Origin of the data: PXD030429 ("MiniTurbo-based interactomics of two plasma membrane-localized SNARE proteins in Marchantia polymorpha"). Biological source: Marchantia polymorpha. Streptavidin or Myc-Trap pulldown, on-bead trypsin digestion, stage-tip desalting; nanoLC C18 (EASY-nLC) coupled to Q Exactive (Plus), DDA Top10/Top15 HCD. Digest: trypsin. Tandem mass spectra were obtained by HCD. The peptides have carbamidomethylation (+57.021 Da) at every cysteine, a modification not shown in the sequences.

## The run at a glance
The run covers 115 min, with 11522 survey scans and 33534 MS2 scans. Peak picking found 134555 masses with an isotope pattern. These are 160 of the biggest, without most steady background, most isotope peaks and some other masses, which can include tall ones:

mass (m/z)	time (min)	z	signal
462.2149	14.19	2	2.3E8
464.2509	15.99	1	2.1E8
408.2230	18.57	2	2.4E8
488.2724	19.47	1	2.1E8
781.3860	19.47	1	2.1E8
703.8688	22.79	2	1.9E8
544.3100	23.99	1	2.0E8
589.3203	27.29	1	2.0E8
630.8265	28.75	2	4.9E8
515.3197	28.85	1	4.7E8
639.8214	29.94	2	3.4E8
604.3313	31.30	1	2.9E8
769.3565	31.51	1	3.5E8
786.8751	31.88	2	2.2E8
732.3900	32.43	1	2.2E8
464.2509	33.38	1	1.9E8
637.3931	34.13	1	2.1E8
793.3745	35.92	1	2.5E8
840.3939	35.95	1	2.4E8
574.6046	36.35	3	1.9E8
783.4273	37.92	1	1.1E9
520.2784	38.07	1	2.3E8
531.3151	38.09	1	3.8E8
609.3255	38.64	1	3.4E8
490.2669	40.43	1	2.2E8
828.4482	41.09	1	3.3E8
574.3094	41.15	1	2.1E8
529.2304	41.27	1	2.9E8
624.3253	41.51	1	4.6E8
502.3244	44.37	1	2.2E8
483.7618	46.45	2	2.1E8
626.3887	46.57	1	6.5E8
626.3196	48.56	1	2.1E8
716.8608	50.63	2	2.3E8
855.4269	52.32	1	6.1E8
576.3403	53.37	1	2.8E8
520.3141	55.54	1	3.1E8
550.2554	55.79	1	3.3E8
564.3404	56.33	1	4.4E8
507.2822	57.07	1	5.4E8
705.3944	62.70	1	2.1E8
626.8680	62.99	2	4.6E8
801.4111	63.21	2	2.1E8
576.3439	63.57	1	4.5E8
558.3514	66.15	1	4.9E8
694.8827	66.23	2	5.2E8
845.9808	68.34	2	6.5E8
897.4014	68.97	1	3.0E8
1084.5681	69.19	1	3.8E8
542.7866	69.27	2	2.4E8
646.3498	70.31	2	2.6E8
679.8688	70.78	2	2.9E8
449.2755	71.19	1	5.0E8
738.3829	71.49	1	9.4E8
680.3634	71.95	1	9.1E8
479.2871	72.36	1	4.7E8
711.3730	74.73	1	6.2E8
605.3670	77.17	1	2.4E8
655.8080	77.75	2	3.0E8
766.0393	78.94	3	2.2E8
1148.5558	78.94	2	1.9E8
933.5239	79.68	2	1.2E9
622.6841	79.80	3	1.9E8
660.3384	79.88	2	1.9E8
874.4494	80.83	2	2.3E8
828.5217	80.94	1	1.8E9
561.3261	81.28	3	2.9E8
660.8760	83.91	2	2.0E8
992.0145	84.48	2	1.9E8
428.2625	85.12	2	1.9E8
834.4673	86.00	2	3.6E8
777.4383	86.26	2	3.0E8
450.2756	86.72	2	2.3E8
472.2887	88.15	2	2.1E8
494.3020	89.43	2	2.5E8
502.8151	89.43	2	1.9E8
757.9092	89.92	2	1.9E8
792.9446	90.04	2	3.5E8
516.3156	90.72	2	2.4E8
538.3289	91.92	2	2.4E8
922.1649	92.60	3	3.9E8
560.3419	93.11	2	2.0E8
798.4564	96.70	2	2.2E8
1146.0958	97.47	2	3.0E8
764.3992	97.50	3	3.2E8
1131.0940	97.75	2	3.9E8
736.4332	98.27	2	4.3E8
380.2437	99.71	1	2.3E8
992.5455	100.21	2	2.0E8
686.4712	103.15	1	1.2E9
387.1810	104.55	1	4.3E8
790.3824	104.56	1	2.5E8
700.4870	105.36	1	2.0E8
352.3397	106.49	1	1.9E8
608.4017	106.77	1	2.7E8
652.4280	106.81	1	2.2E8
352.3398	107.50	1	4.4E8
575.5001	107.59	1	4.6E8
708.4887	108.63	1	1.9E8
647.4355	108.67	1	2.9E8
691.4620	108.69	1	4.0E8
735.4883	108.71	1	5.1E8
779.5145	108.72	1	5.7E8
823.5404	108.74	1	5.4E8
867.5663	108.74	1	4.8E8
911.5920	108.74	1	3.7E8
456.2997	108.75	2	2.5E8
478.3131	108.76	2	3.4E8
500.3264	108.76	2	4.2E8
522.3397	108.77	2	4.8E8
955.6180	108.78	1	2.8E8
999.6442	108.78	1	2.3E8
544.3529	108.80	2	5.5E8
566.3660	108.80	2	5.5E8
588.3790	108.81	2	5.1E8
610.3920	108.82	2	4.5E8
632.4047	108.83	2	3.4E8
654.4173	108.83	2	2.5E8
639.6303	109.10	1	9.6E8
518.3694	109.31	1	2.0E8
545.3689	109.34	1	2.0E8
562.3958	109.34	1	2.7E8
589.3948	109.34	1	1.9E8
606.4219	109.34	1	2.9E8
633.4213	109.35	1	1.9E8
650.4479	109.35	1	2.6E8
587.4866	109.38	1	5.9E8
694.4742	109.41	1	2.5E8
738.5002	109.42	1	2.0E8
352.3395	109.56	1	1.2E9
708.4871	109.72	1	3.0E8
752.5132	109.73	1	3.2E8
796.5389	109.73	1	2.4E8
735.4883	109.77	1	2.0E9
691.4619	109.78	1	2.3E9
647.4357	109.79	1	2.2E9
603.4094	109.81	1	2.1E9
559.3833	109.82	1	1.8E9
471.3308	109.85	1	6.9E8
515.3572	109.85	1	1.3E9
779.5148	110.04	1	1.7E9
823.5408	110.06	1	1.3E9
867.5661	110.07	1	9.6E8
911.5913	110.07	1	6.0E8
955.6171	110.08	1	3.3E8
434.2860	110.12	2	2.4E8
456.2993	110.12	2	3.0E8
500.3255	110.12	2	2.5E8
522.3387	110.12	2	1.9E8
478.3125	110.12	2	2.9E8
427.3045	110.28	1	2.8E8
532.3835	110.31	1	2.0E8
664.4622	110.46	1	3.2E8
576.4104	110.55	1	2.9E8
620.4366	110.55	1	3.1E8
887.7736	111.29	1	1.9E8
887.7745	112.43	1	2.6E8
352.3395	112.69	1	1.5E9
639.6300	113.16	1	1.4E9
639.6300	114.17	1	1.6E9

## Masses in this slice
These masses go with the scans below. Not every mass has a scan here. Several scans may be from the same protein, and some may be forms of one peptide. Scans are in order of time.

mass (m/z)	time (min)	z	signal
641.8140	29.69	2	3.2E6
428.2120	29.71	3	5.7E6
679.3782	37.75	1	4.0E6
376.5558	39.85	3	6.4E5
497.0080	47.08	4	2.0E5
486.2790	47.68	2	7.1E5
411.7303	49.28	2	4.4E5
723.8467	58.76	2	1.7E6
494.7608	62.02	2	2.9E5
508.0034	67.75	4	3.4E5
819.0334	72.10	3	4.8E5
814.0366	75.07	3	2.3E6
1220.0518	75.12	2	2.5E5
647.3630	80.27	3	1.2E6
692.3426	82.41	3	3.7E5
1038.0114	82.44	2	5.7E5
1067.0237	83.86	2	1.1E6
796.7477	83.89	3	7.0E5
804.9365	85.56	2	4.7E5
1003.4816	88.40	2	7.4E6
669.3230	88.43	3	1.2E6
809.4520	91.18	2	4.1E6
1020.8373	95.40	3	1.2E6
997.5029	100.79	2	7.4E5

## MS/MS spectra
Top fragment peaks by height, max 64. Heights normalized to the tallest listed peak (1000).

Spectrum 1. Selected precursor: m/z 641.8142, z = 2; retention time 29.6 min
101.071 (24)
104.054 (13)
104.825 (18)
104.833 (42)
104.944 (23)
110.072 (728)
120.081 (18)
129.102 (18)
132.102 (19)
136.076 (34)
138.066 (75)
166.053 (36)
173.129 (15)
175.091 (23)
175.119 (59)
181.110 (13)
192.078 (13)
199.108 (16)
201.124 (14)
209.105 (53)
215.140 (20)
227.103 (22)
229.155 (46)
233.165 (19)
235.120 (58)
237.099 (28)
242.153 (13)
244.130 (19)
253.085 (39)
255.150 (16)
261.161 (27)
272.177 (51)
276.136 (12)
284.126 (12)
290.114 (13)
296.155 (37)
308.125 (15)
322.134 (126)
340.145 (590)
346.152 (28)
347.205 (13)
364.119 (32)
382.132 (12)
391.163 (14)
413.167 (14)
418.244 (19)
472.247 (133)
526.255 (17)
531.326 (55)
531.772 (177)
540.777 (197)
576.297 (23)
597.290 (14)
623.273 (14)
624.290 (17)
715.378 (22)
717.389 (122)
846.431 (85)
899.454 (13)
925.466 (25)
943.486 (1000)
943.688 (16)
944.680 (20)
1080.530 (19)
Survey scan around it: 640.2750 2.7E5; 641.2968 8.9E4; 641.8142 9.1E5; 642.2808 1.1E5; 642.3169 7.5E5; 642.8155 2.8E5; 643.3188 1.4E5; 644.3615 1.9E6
Ions assigned: y1 (175.12) | y3 (347.21) | y4 (418.24) | y5 (531.33) | y7 (717.39) | y8 (846.43) | y9 (943.49) | y9++ (472.25) | y10++ (540.78) | y11++ (576.30) | b3 (340.15) | y10-H2O++ (531.77) | b3-H2O (322.13) | a2 (175.09) | int(AH-CO) (181.11) | int(PE-CO) (199.11) | int(AH) (209.11) | int(PE) (227.10) | int(HP) (235.12) | int(ATA) (244.13) | int(PEG) (284.13) | int(PEGE) (413.17) | int(PEGEL) (526.26) | int(PEGELA) (597.29) | imm M (104.05) | imm H (110.07)
Proposed peptide: MAHPEGELATAR - 99%

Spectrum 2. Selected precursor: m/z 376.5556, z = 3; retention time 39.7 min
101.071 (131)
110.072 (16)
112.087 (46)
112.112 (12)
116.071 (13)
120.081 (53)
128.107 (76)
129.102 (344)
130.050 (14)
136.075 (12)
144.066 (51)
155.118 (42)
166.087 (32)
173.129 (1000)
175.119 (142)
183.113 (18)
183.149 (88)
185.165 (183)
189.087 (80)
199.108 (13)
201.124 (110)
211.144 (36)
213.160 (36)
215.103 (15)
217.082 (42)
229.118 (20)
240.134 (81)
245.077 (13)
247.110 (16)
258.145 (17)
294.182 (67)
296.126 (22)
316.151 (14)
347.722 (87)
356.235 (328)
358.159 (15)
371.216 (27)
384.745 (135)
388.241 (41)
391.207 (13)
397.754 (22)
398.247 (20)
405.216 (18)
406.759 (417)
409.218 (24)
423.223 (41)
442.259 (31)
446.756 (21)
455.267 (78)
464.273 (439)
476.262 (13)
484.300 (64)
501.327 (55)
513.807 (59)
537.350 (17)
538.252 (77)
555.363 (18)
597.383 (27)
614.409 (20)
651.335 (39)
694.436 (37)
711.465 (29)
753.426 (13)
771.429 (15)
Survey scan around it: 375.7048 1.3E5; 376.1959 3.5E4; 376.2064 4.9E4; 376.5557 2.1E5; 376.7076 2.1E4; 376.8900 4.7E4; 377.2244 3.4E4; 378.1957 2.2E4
Ions assigned: y1 (175.12) | y3 (388.24) | y4 (501.33) | y5 (614.41) | y6 (711.47) | y6++ (356.24) | y7++ (406.76) | y8++ (464.27) | y9++ (513.81) | b2 (201.12) | b3 (316.15) | y3-NH3 (371.22) | y4-NH3 (484.30) | y5-NH3 (597.38) | y6-NH3 (694.44) | y6-NH3++ (347.72) | y7-H2O++ (397.75) | y7-NH3++ (398.25) | y8-H2O++ (455.27) | b2-H2O (183.11) | a2 (173.13) | int(PI-CO) (183.15) | int(DT-CO) (189.09) | int(TP) (199.11) | int(PI) (211.14) | int(VD) (215.10) | int(DT) (217.08) | int(PILGR) (537.35) | imm R-NH3 (112.09)
Proposed peptide: TVDTPILGRR - 99%

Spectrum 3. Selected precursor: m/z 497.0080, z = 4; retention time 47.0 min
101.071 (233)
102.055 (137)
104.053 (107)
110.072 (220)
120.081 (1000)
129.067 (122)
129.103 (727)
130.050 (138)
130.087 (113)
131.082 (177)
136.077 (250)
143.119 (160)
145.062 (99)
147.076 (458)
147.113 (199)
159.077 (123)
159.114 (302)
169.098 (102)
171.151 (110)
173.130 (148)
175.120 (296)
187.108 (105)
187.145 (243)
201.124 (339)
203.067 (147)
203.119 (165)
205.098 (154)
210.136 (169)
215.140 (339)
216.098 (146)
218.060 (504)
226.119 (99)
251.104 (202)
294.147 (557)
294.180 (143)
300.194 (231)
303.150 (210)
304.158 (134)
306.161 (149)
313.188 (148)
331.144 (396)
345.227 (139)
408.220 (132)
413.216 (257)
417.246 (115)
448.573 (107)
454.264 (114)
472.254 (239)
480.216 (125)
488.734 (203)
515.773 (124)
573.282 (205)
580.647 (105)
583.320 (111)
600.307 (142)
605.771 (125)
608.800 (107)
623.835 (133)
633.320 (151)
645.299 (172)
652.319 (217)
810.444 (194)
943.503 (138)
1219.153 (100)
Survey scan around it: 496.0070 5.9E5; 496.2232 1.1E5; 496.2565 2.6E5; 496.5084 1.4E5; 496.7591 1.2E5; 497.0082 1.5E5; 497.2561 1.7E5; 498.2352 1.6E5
Ions assigned: y1 (147.11) | y2 (294.18) | y8 (943.50) | y8++ (472.25) | y9++ (515.77) | y10++ (573.28) | y11++ (608.80) | y12++ (652.32) | b2 (129.07) | b5 (413.22) | b7 (583.32) | y1-H2O (129.10) | y1-NH3 (130.09) | a2 (101.07) | imm E (102.06) | imm H (110.07) | imm F (120.08)
Proposed peptide: AGANVIGVSADSPESHKAFK - 99%

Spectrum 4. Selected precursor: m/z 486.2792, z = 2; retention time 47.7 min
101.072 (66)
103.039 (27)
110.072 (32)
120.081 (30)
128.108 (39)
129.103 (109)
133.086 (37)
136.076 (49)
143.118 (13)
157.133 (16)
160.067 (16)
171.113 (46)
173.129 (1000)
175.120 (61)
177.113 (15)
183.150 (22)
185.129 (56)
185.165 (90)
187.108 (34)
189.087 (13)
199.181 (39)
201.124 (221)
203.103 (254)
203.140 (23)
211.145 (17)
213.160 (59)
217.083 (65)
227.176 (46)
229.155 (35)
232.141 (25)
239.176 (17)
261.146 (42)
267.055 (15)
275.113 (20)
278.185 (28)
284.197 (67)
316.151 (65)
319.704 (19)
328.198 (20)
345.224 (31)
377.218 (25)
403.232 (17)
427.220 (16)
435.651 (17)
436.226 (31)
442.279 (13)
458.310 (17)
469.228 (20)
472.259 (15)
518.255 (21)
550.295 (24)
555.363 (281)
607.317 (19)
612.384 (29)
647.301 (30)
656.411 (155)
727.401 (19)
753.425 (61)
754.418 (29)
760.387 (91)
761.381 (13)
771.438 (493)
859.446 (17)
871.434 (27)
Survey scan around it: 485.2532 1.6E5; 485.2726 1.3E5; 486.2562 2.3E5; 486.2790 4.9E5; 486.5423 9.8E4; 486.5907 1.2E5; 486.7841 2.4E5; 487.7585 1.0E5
Against scan 2, this peptide measures about 156.10 Da lighter. Recurring here: that scan's b2, b3 and y1. Shifted by that mass, divided by the ion's charge: scan 2's y3 to 232.14 (y2 here), y4 to 345.22 (y3 here), y5 to 458.31 (y4 here), y6 to 555.36 (y5 here), y6++ to 278.19 (y5++ here).
Ions assigned: y1 (175.12) | y2 (232.14) | y3 (345.22) | y4 (458.31) | y5 (555.36) | y5++ (278.19) | y6 (656.41) | y7 (771.44) | b2 (201.12) | b3 (316.15) | y3-NH3 (328.20) | y6-H2O++ (319.70) | y7-H2O (753.43) | y7-NH3 (754.42) | y7-H2O++ (377.22) | a2 (173.13) | int(LG-CO) (143.12) | int(LG) (171.11) | int(PI-CO) (183.15) | int(DT-CO) (189.09) | int(IL-CO) (199.18) | int(PI) (211.15) | int(DT) (217.08) | int(IL) (227.18) | int(ILG) (284.20) | int(DTPI) (427.22)
Proposed peptide: TVDTPILGR - 99%

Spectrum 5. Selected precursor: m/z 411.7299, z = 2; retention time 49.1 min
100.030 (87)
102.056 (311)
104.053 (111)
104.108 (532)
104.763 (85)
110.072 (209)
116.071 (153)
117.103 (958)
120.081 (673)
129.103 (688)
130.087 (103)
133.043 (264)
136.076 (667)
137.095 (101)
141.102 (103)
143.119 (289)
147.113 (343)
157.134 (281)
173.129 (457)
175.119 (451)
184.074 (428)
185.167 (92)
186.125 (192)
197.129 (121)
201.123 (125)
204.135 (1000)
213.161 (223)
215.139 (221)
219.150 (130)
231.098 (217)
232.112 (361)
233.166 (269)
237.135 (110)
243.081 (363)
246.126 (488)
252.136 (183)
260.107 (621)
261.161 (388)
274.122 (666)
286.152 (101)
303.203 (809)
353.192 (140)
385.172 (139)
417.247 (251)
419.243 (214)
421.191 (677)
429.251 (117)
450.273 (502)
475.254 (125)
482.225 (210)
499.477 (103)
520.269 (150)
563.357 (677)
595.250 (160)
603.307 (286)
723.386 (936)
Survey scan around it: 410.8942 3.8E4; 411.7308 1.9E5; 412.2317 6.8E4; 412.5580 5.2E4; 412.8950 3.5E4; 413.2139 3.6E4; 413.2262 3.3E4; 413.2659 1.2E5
Ions assigned: y1 (147.11) | y2 (204.14) | y3 (303.20) | y4 (450.27) | y5 (563.36) | y6 (723.39) | b2 (260.11) | y1-H2O (129.10) | y1-NH3 (130.09) | y2-H2O (186.13) | a2 (232.11) | int(CIF) (421.19) | imm F (120.08) | imm C(cam) (133.04)
Proposed peptide: VCIFVGK - 99%

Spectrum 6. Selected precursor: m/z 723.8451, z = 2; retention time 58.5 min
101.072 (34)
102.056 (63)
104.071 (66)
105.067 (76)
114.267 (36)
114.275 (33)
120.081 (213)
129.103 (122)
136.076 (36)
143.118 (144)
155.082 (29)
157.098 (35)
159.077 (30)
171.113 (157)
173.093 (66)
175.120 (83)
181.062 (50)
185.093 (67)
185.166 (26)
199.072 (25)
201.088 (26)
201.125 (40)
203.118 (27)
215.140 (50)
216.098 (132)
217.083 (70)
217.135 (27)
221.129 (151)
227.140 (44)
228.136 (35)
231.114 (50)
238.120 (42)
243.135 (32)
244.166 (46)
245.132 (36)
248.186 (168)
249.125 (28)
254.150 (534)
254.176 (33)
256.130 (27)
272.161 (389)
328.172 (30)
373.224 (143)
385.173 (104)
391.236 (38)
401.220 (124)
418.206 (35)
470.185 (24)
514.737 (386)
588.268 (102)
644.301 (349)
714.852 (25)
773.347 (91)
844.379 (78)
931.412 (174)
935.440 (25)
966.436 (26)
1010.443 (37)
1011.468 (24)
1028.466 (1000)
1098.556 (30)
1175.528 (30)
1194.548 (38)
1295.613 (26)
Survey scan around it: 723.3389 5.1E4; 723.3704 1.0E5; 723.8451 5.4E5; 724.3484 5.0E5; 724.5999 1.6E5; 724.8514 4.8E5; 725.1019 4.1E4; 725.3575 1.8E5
Ions assigned: y1 (175.12) | y3 (418.21) | y5 (644.30) | y6 (773.35) | y7 (844.38) | y8 (931.41) | y9 (1028.47) | y9++ (514.74) | y10 (1175.53) | y10++ (588.27) | b2 (171.11) | b3 (272.16) | b3-H2O (254.15) | b4-H2O (401.22) | a2 (143.12) | a3 (244.17) | int(PS-CO) (157.10) | int(SA) (159.08) | int(AE-CO) (173.09) | int(PS) (185.09) | int(AE) (201.09) | int(LT) (215.14) | int(TF-CO) (221.13) | int(TF-H2O) (231.11) | int(PSA-H2O) (238.12) | int(TF) (249.13) | int(PSA) (256.13) | int(PSAE) (385.17) | imm E (102.06) | imm F (120.08)
Proposed peptide: GLTFPSAEPENER - 99%

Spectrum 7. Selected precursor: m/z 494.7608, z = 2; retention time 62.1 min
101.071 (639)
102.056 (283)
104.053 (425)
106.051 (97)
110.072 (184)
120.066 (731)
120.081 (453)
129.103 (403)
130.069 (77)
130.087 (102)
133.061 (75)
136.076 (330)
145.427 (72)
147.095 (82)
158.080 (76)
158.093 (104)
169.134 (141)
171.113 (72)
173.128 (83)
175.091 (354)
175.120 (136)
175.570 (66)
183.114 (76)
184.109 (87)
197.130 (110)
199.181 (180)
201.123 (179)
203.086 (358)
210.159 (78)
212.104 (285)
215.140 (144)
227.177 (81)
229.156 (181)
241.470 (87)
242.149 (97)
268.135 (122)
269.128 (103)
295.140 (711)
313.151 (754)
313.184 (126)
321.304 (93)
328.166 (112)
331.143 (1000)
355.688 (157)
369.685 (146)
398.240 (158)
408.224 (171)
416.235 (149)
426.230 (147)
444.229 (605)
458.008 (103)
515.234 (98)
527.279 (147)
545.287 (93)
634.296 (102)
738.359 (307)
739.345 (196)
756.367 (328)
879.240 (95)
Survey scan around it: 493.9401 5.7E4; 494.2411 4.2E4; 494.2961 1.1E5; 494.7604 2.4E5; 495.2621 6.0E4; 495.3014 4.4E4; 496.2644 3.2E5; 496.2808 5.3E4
Ions assigned: y1 (120.07) | y5 (545.29) | b2 (203.09) | b3 (331.14) | b4 (444.23) | b7 (756.37) | y1-H2O (102.06) | y2-H2O (215.14) | y5-H2O (527.28) | b7-H2O (738.36) | b7-NH3 (739.35) | a2 (175.09) | a4 (416.24) | int(PNT-H2O) (295.14) | int(PNT) (313.15) | imm Q (101.07) | imm M (104.05)
Proposed peptide: MAQLPNTIT - 98%

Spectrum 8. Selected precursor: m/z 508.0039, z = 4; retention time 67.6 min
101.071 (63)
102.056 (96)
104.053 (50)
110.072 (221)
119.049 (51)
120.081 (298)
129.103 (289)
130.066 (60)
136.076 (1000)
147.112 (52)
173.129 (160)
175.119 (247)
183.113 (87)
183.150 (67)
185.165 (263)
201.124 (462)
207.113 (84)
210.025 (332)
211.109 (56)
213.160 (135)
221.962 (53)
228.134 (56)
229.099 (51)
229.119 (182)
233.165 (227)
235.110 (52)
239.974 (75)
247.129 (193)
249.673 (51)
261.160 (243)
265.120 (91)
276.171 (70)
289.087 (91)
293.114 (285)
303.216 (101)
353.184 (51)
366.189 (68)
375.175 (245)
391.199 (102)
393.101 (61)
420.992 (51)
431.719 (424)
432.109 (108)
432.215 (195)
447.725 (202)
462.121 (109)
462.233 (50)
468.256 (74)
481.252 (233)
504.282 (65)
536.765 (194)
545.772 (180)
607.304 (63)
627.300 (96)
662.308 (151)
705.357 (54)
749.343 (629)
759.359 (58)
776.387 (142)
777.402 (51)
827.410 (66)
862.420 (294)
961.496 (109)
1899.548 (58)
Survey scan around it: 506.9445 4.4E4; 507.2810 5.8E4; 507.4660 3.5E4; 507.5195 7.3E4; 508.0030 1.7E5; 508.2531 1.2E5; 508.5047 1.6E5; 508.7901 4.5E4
Ions assigned: y1 (175.12) | y2 (303.22) | y5 (662.31) | y6 (749.34) | y6++ (375.18) | y7 (862.42) | y7++ (431.72) | y8 (961.50) | y8++ (481.25) | y9++ (545.77) | y10++ (627.30) | b2 (276.17) | b3 (391.20) | b4 (504.28) | b6 (705.36) | b6++ (353.18) | b7 (776.39) | y9-H2O++ (536.77) | b7-NH3 (759.36) | int(IS-CO) (173.13) | int(IS-H2O) (183.11) | int(VL-CO) (185.17) | int(IS) (201.12) | int(AY-CO) (207.11) | int(VL) (213.16) | int(DI) (229.12) | int(AY) (235.11) | int(YE-CO) (265.12) | int(YE) (293.11) | imm E (102.06) | imm F (120.08) | imm Y (136.08)
Proposed peptide: FKDISNAYEVLSDDEKR - 99%

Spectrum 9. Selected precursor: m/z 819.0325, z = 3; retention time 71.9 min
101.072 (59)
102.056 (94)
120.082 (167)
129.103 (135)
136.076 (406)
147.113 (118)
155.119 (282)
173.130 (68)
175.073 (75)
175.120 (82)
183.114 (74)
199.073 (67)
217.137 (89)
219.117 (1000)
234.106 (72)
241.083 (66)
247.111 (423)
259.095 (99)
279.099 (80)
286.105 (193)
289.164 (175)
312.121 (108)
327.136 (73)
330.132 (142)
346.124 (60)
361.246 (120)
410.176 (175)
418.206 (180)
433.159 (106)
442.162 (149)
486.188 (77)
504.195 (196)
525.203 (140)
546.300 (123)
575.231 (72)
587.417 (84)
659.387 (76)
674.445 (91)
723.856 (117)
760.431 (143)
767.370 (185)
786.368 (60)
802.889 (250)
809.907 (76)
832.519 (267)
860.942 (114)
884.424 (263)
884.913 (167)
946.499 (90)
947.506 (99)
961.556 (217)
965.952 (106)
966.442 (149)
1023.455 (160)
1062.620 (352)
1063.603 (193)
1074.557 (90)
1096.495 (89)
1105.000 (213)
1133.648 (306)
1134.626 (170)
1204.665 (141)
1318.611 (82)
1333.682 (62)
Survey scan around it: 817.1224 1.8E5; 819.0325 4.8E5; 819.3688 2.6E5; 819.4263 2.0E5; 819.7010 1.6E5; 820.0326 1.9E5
Ions assigned: y1 (175.12) | y2 (289.16) | y3 (418.21) | y4 (546.30) | y5 (659.39) | y6 (760.43) | y12++ (723.86) | y13++ (767.37) | y14++ (802.89) | y15++ (884.42) | y16++ (965.95) | y17++ (1023.46) | y18++ (1105.00) | b2 (247.11) | b3 (410.18) | b4 (525.20) | y18-NH3++ (1096.50) | b2-CH4SO (183.11) | a2 (219.12) | int(YD) (279.10) | int(YY) (327.14) | int(YDY) (442.16) | imm Q (101.07) | imm E (102.06) | imm Y (136.08)
Proposed peptide: M[Oxidation]VYDYYASGAEDQWTLKENR - 99%
Looks chimeric with: SSEEAATESASLLTLK [z=2] - y1 (147.11) | b2 (175.07) | y3 (361.25) | b4 (433.16) | b5 (504.20) | b6 (575.23) | y5 (587.42) | y6 (674.45) | y8 (832.52) | y9 (961.56) | y11 (1133.65)

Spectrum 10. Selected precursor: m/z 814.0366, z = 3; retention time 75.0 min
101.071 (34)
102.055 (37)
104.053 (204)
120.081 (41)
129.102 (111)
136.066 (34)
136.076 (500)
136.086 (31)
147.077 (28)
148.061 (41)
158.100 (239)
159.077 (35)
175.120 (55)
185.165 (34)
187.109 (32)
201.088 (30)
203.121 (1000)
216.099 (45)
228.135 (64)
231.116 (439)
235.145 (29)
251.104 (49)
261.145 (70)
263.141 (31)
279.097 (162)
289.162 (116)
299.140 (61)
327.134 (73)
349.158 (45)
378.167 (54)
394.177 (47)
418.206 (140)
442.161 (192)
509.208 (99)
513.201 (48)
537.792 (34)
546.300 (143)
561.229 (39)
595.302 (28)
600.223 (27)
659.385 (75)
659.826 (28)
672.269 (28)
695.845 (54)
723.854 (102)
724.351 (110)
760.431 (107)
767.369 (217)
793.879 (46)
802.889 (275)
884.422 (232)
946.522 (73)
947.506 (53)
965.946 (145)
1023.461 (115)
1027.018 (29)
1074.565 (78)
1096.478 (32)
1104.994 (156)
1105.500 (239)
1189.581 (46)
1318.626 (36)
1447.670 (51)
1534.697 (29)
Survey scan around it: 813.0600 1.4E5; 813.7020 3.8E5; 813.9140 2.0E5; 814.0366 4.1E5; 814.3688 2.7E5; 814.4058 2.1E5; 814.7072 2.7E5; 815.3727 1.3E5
Ions assigned: y1 (175.12) | y2 (289.16) | y3 (418.21) | y4 (546.30) | y5 (659.39) | y6 (760.43) | y7 (946.52) | y8 (1074.57) | y8++ (537.79) | y9 (1189.58) | y9++ (595.30) | y10 (1318.63) | y10++ (659.83) | y12++ (723.85) | y13++ (767.37) | y14++ (802.89) | y15++ (884.42) | y16++ (965.95) | y17++ (1023.46) | y18++ (1104.99) | b2 (231.12) | b3 (394.18) | b4 (509.21) | b5 (672.27) | y14-H2O++ (793.88) | y18-NH3++ (1096.48) | a2 (203.12) | int(AS) (159.08) | int(AE) (201.09) | int(ASG) (216.10) | int(VY-CO) (235.15) | int(YD-CO) (251.10) | int(VY) (263.14) | int(YD) (279.10) | int(YY-CO) (299.14) | int(YY) (327.13) | int(VYD) (378.17) | int(YDY) (442.16) | int(DYYA) (513.20) | imm Q (101.07) | imm E (102.06) | imm M (104.05) | imm Y (136.08) | y12++ isotope (724.35) | y18++ isotope (1105.50)
Proposed peptide: MVYDYYASGAEDQWTLKENR selected as M+1 - 99%

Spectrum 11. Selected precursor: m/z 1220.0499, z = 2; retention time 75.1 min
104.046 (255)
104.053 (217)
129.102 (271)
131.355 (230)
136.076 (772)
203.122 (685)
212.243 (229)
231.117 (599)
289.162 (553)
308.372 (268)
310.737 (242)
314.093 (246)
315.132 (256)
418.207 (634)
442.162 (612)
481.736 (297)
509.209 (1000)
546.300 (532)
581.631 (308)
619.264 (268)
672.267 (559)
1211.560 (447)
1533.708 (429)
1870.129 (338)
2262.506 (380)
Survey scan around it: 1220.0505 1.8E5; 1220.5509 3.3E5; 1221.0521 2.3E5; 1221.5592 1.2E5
Compared with scan 9, the neutral mass is about 15.99 Da lighter. The peaks in common include that scan's y2, y3 and y4. Moved by the same mass: that scan's b2 to 231.12, b4 to 509.21.
Ions assigned: y2 (289.16) | y3 (418.21) | y4 (546.30) | y13 (1533.71) | b2 (231.12) | b4 (509.21) | b5 (672.27) | a2 (203.12) | precursor-NH3++ (1211.56) | int(YDY) (442.16) | imm M (104.05) | imm Y (136.08)
Proposed peptide: MVYDYYASGAEDQWTLKENR - 90%

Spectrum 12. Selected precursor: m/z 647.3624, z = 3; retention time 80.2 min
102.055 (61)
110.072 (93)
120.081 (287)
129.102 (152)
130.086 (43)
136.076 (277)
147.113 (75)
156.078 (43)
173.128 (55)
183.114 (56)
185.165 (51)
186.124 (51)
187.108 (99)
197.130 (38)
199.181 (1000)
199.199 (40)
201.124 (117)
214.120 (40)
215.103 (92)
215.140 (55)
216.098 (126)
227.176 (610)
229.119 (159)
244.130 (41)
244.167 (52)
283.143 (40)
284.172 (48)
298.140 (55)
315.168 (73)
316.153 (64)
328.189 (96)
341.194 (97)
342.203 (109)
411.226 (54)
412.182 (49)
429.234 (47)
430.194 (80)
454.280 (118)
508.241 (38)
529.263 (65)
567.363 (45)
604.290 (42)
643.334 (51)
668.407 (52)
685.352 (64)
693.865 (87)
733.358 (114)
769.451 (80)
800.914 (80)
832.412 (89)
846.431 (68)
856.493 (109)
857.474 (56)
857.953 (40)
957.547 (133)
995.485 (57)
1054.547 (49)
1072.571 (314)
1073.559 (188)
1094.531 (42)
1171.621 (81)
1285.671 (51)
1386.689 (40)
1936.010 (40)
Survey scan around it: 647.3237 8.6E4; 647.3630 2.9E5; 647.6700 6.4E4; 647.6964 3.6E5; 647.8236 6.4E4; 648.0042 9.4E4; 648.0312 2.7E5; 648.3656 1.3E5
Ions assigned: y1 (147.11) | y2 (284.17) | y3 (341.19) | y4 (454.28) | y5 (567.36) | y6 (668.41) | y8 (856.49) | y9 (957.55) | y10 (1072.57) | y12 (1285.67) | y12++ (643.33) | y13++ (693.87) | y15++ (800.91) | b2 (227.18) | b7 (769.45) | b11 (1171.62) | y1-H2O (129.10) | y1-NH3 (130.09) | y10-H2O (1054.55) | y13-NH3++ (685.35) | a2 (199.18) | int(VT-CO) (173.13) | int(VT-H2O) (183.11) | int(NV-CO) (186.12) | int(DV-CO) (187.11) | int(TI-H2O) (197.13) | int(VT) (201.12) | int(NV) (214.12) | int(DV) (215.10) | int(TI) (215.14) | int(TN) (216.10) | int(ID) (229.12) | int(DVT-H2O) (298.14) | int(VTN) (315.17) | int(DVT) (316.15) | int(IDV) (328.19) | int(LID) (342.20) | int(IDVT) (429.23) | int(DVTN) (430.19) | imm H (110.07)
Proposed peptide: ILIDVTNVDTSTTILGHK - 99%

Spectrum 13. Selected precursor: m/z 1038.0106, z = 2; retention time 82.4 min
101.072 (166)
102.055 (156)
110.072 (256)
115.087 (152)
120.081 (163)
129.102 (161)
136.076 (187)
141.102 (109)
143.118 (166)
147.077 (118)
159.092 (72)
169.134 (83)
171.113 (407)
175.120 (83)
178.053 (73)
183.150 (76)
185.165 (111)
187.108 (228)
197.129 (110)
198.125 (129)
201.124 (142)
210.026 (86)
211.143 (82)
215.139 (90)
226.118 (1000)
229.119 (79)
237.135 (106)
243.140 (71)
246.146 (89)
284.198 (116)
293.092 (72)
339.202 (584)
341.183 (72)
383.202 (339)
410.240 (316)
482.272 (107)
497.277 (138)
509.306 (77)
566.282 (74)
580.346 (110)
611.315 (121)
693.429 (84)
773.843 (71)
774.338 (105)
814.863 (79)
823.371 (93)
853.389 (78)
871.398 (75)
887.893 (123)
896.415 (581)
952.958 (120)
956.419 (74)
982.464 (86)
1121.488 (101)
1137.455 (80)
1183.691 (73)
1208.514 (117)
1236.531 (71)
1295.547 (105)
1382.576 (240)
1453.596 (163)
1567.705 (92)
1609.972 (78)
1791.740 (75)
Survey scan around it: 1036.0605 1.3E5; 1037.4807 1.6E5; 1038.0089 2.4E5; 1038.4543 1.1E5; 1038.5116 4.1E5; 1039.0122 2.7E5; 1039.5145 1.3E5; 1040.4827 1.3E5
Ions assigned: y1 (147.08) | y2 (246.15) | y3 (383.20) | y4 (482.27) | y5 (611.32) | y7 (871.40) | y9 (1121.49) | y10 (1208.51) | y11 (1295.55) | y12 (1382.58) | y16++ (896.42) | y17++ (952.96) | b2 (171.11) | b3 (284.20) | b5 (509.31) | b7 (693.43) | y2-NH3 (229.12) | y7-H2O (853.39) | y16-NH3++ (887.89) | a2 (143.12) | int(LPQ) (339.20) | int(PQLA) (410.24) | imm Q (101.07) | imm E (102.06) | imm H (110.07) | imm Y (136.08)
Proposed peptide: AVLPQLASSSSYMEEVHVQ - 98%

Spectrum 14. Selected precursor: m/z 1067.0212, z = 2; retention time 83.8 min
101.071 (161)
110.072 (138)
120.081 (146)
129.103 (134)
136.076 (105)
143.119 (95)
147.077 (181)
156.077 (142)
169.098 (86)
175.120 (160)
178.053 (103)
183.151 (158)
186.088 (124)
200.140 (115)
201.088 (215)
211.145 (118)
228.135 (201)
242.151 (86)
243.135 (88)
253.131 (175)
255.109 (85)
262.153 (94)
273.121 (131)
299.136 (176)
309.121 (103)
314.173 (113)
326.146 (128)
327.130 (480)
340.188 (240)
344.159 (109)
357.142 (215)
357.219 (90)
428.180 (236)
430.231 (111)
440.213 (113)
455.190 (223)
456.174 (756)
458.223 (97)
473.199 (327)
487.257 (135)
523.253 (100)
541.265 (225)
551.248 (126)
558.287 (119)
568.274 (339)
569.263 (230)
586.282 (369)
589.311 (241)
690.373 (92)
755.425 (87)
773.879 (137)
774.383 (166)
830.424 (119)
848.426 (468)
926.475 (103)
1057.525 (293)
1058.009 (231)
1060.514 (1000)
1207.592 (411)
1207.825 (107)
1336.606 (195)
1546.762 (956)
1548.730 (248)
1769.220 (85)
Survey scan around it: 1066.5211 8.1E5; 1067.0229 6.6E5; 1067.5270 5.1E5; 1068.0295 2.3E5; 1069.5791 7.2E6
Ions assigned: y1 (175.12) | y2 (262.15) | y5 (589.31) | y6 (690.37) | y8 (848.43) | y10 (1060.51) | y11 (1207.59) | y12 (1336.61) | y14 (1546.76) | y14++ (773.88) | y15++ (830.42) | b2 (186.09) | b3 (273.12) | b4 (344.16) | b5 (473.20) | b6 (586.28) | y7-NH3 (774.38) | b3-H2O (255.11) | b4-H2O (326.15) | b4-NH3 (327.13) | b5-H2O (455.19) | b5-NH3 (456.17) | b6-H2O (568.27) | b6-NH3 (569.26) | a1 (101.07) | a6 (558.29) | precursor-H2O++ (1057.53) | precursor-NH3++ (1058.01) | int(LP-CO) (183.15) | int(AE) (201.09) | int(LP) (211.15) | int(EL) (243.14) | int(AEL) (314.17) | int(ELP) (340.19) | int(PLEF) (487.26) | imm F (120.08)
Proposed peptide: QGSAELPLEFPDGTTPVMSR selected as M+1 - 99%

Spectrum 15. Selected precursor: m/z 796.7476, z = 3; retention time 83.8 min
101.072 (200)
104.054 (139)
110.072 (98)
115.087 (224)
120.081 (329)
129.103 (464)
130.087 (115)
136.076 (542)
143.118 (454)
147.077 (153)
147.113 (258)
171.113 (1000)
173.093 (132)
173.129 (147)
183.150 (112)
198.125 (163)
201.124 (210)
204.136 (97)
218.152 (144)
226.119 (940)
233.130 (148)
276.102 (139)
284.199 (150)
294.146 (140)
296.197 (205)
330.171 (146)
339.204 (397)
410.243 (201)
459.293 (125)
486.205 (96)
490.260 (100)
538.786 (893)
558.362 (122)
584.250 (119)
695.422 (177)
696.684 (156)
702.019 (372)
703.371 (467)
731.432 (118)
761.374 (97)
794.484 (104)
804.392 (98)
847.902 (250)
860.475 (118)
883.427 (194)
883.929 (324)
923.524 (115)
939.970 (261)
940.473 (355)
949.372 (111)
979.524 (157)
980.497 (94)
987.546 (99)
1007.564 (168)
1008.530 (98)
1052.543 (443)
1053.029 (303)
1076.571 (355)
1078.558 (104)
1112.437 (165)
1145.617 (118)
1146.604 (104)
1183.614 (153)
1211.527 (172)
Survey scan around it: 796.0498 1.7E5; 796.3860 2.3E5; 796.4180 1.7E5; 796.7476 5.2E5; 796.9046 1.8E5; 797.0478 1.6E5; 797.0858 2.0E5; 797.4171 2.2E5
Ions assigned: y1 (147.11) | y2 (218.15) | y4 (459.29) | y5 (558.36) | y6 (695.42) | y7 (794.48) | y8 (923.52) | y10 (1183.61) | y14++ (804.39) | y15++ (847.90) | y16++ (883.43) | y17++ (939.97) | y19+++ (702.02) | b2 (171.11) | b3 (284.20) | y1-H2O (129.10) | y1-NH3 (130.09) | y2-NH3 (201.12) | a2 (143.12) | int(LPQ) (339.20) | int(PQLA) (410.24) | imm Q (101.07) | imm M (104.05) | imm H (110.07) | imm Y (136.08) | y16++ isotope (883.93) | y17++ isotope (940.47)
Proposed peptide: AVLPQLASSSSYMEEVHVQLAK selected as M+1 - 95%

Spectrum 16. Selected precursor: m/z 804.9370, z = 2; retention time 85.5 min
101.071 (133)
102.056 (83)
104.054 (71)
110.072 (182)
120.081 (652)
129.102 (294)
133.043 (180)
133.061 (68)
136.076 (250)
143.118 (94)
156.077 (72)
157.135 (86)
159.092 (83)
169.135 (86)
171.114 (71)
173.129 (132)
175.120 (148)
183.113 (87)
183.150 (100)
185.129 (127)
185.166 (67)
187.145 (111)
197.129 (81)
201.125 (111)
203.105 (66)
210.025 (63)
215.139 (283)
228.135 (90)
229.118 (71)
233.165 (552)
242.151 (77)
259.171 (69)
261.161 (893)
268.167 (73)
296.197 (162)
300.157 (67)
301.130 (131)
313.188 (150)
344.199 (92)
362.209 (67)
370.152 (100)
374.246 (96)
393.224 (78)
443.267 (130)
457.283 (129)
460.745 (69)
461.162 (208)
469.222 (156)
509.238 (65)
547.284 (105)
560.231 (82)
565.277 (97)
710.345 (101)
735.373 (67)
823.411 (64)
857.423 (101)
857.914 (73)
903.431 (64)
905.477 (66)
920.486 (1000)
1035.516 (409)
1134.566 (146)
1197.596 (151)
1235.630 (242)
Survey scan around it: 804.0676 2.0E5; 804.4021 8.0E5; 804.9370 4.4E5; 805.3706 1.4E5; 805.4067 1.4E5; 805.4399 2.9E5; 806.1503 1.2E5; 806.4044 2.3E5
Ions assigned: y1 (175.12) | y5 (547.28) | y6 (710.35) | y8 (920.49) | y8++ (460.75) | y9 (1035.52) | y10 (1134.57) | y11 (1235.63) | b2 (261.16) | b3 (374.25) | y3-NH3 (344.20) | b4-H2O (457.28) | a2 (233.17) | int(TV-CO) (173.13) | int(TV-H2O) (183.11) | int(IT-CO) (187.15) | int(IT-H2O) (197.13) | int(TV) (201.13) | int(IT) (215.14) | int(EV) (229.12) | int(FIT) (362.21) | imm E (102.06) | imm F (120.08) | imm Y (136.08)
Proposed peptide: LFITVDPIYGEVSR - 99%

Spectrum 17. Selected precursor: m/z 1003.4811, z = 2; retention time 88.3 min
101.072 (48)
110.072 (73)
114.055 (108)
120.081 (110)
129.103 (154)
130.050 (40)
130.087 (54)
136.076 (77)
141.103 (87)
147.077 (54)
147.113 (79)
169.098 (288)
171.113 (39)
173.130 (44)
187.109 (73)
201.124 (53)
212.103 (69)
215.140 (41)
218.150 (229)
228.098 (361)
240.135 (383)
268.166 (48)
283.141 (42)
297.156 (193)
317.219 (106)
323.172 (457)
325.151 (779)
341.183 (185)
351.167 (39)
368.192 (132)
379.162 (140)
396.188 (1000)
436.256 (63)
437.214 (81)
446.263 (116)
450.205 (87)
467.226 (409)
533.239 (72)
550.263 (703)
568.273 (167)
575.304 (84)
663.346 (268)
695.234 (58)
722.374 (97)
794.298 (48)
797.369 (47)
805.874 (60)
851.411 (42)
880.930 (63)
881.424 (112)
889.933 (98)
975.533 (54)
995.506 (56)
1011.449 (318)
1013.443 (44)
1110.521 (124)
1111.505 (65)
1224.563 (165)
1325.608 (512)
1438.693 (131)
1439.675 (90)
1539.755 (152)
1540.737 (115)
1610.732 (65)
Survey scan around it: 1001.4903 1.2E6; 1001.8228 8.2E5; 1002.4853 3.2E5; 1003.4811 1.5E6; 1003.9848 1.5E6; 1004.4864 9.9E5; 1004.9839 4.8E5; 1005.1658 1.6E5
Ions assigned: y1 (147.11) | y2 (218.15) | y3 (317.22) | y4 (446.26) | y5 (575.30) | y6 (722.37) | y7 (851.41) | y8 (1011.45) | y9 (1110.52) | y10 (1224.56) | y11 (1325.61) | y12 (1438.69) | y13 (1539.76) | y16++ (889.93) | b1 (114.06) | b2 (228.10) | b3 (325.15) | b4 (396.19) | b5 (467.23) | b6 (568.27) | b10 (995.51) | y1-H2O (129.10) | y1-NH3 (130.09) | y2-NH3 (201.12) | y14-NH3++ (797.37) | y16-H2O++ (880.93) | y16-NH3++ (881.42) | b4-NH3 (379.16) | b5-NH3 (450.21) | b6-H2O (550.26) | b7-H2O (663.35) | a3 (297.16) | a4 (368.19) | int(PA-CO) (141.10) | int(PA) (169.10) | int(VA) (171.11) | int(NP) (212.10) | int(TI) (215.14) | int(PAA) (240.14) | int(NPA) (283.14) | int(PAAT) (341.18) | imm F (120.08)
Proposed peptide: [Acetyl]-ANPAATITNVCEFEEVAK - 99%

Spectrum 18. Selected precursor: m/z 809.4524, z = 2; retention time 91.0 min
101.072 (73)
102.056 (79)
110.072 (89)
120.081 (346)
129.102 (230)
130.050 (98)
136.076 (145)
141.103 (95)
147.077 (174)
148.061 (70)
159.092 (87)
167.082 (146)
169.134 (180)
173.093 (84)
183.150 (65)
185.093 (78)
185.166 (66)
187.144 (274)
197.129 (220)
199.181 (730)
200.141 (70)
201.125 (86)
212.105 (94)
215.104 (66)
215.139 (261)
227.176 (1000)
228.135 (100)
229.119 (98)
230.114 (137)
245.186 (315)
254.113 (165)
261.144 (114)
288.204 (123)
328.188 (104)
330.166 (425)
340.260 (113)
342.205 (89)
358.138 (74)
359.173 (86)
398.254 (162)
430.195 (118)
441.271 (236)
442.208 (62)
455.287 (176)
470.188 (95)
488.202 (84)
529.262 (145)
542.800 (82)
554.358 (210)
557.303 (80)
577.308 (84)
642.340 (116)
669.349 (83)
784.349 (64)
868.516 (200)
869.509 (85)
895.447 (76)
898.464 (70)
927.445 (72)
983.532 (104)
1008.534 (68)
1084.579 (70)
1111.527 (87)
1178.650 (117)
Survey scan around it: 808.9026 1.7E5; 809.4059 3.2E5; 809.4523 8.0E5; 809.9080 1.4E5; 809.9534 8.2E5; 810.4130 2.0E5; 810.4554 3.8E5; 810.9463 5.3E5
Ions assigned: y2 (245.19) | b2 (227.18) | b3 (340.26) | b4 (455.29) | b5 (554.36) | b8 (868.52) | a2 (199.18) | int(IDV) (328.19) | int(LID) (342.21) | int(DVTN) (430.20) | int(LIDV) (441.27)
Proposed peptide: ILIDVTNVDTSTTIL - 99%

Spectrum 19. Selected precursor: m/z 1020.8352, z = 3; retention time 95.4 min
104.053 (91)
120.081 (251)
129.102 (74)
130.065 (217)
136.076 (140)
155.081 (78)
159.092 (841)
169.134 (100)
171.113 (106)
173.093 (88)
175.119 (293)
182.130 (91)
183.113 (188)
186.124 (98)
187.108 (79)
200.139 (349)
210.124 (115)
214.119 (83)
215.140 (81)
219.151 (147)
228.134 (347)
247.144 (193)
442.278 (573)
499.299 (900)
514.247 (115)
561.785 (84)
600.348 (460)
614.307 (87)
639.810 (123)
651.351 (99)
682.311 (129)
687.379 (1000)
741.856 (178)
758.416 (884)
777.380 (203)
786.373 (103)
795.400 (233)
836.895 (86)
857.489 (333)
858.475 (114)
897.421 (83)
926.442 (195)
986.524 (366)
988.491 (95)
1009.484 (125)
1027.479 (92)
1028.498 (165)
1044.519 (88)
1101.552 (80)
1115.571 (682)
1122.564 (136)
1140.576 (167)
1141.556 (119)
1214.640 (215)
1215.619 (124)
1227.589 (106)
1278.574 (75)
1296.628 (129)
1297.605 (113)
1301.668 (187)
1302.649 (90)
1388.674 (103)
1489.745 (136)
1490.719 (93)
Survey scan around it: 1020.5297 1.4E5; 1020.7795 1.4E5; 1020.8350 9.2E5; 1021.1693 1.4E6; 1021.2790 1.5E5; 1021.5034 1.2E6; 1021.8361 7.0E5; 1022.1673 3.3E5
Ions assigned: y1 (175.12) | y4 (442.28) | y5 (499.30) | y6 (600.35) | y7 (687.38) | y8 (758.42) | y9 (857.49) | y10 (986.52) | y11 (1115.57) | y12 (1214.64) | y13 (1301.67) | y15 (1489.75) | b2 (171.11) | b7 (682.31) | b8 (795.40) | b9 (926.44) | b10 (1027.48) | b10++ (514.25) | b11 (1140.58) | b12 (1227.59) | b12++ (614.31) | b15++ (786.37) | b16++ (836.90) | b8-H2O (777.38) | b10-H2O (1009.48) | b11-H2O (1122.56) | b11-H2O++ (561.79) | b13-H2O (1296.63) | b14-H2O++ (741.86) | int(GP) (155.08) | int(AT) (173.09) | int(SV) (187.11) | int(TI) (215.14) | imm M (104.05) | imm W (159.09)
Proposed peptide: AVASHDTIMTLSSWATSSVEEVASTGPGIR - 99%

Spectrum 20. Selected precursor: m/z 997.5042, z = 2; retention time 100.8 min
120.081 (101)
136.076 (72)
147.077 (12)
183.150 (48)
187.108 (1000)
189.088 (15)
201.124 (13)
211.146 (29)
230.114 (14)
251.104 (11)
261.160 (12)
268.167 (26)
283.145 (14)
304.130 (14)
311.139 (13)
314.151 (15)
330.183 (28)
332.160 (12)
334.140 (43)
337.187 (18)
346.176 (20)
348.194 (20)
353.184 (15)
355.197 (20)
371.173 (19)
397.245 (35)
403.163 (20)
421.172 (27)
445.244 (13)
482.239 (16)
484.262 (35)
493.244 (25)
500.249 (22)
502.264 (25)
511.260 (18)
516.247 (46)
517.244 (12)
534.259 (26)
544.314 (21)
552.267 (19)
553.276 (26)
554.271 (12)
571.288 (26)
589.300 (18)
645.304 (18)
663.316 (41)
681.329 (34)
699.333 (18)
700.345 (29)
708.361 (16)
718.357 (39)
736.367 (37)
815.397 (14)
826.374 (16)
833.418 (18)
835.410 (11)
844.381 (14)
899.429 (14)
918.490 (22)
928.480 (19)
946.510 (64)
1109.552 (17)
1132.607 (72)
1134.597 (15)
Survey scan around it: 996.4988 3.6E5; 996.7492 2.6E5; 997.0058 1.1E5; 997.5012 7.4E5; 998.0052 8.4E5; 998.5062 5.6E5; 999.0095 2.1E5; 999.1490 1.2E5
Ions assigned: y2 (187.11) | y4 (397.25) | y5 (544.31) | y11 (1132.61) | b2 (189.09) | b5 (552.27) | b6 (699.33) | b3-H2O (334.14) | b4-H2O (421.17) | b5-H2O (534.26) | b6-H2O (681.33) | b7-H2O (844.38) | int(PI-CO) (183.15) | int(SL) (201.12) | int(PI) (211.15) | int(YS) (251.10) | int(LF) (261.16) | int(PGL) (268.17) | int(FY-CO) (283.15) | int(FY) (311.14) | int(SFP-H2O) (314.15) | int(SLF-H2O) (330.18) | int(SFP) (332.16) | int(SLF) (348.19) | int(PGLS) (355.20) | int(SFPI) (445.24) | int(PGLSF) (502.26) | int(YSLF) (511.26) | int(PGLSFS) (589.30) | imm F (120.08) | imm Y (136.08)
Proposed peptide: STYSLFYPGLSFSFPIPA - 90%

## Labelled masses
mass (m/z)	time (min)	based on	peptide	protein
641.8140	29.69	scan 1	MAHPEGELATAR	(S)-2-hydroxy-acid oxidase (A0AAF6AK88)
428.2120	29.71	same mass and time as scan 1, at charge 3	MAHPEGELATAR	(S)-2-hydroxy-acid oxidase (A0AAF6AK88)
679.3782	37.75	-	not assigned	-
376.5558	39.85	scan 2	TVDTPILGRR	(S)-2-hydroxy-acid oxidase (A0AAF6AK88)
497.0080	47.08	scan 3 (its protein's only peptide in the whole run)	AGANVIGVSADSPESHKAFK	thioredoxin-dependent peroxiredoxin (A0A176VZF9) (rests on one peptide)
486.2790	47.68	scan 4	TVDTPILGR	(S)-2-hydroxy-acid oxidase (A0AAF6AK88)
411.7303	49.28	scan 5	VCIFVGK	Uncharacterized protein (A0A176VPN2)
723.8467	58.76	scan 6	GLTFPSAEPENER	Uncharacterized protein (A0A176VPN2)
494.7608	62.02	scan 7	MAQLPNTIT	(S)-2-hydroxy-acid oxidase (A0AAF6AK88)
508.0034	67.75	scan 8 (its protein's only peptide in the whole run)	FKDISNAYEVLSDDEKR	Uncharacterized protein (A0AAF6BD09) (rests on one peptide)
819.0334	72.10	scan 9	M[Oxidation]VYDYYASGAEDQWTLKENR	(S)-2-hydroxy-acid oxidase (A0AAF6AK88)
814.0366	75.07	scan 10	MVYDYYASGAEDQWTLKENR selected as M+1	(S)-2-hydroxy-acid oxidase (A0AAF6AK88)
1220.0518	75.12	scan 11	MVYDYYASGAEDQWTLKENR	(S)-2-hydroxy-acid oxidase (A0AAF6AK88)
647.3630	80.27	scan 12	ILIDVTNVDTSTTILGHK	(S)-2-hydroxy-acid oxidase (A0AAF6AK88)
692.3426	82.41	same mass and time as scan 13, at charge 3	AVLPQLASSSSYMEEVHVQ	Uncharacterized protein (A0A176VPN2)
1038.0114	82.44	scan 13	AVLPQLASSSSYMEEVHVQ	Uncharacterized protein (A0A176VPN2)
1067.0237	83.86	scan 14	QGSAELPLEFPDGTTPVMSR selected as M+1	Uncharacterized protein (A0A176VPN2)
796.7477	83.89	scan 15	AVLPQLASSSSYMEEVHVQLAK selected as M+1	Uncharacterized protein (A0A176VPN2)
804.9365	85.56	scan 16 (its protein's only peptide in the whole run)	LFITVDPIYGEVSR	Midasin (A0AAF6AQT0) (rests on one peptide)
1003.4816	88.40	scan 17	[Acetyl]-ANPAATITNVCEFEEVAK	(S)-2-hydroxy-acid oxidase (A0AAF6AK88)
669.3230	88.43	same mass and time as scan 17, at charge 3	[Acetyl]-ANPAATITNVCEFEEVAK	(S)-2-hydroxy-acid oxidase (A0AAF6AK88)
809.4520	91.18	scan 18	ILIDVTNVDTSTTIL	(S)-2-hydroxy-acid oxidase (A0AAF6AK88)
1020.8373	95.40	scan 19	AVASHDTIMTLSSWATSSVEEVASTGPGIR	(S)-2-hydroxy-acid oxidase (A0AAF6AK88)
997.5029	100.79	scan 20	STYSLFYPGLSFSFPIPA	Uncharacterized protein (A0A176VPN2)

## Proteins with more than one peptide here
- Scans 1, 2, 4, 7, 9, 10, 11, 12, 17, 18 and 19: 9 peptides of (S)-2-hydroxy-acid oxidase (Mp_1g01210, A0AAF6AK88). These scans cover residues 2-19, 25-44, 56-73, 88-129, 160-169 and 366-374 of its 378 residues.
- Scans 5, 6, 13, 14, 15 and 20: 6 peptides of Uncharacterized protein (AXG93_3903s1060, A0A176VPN2). These scans cover residues 310-327, 337-363 and 378-412 of its 592 residues.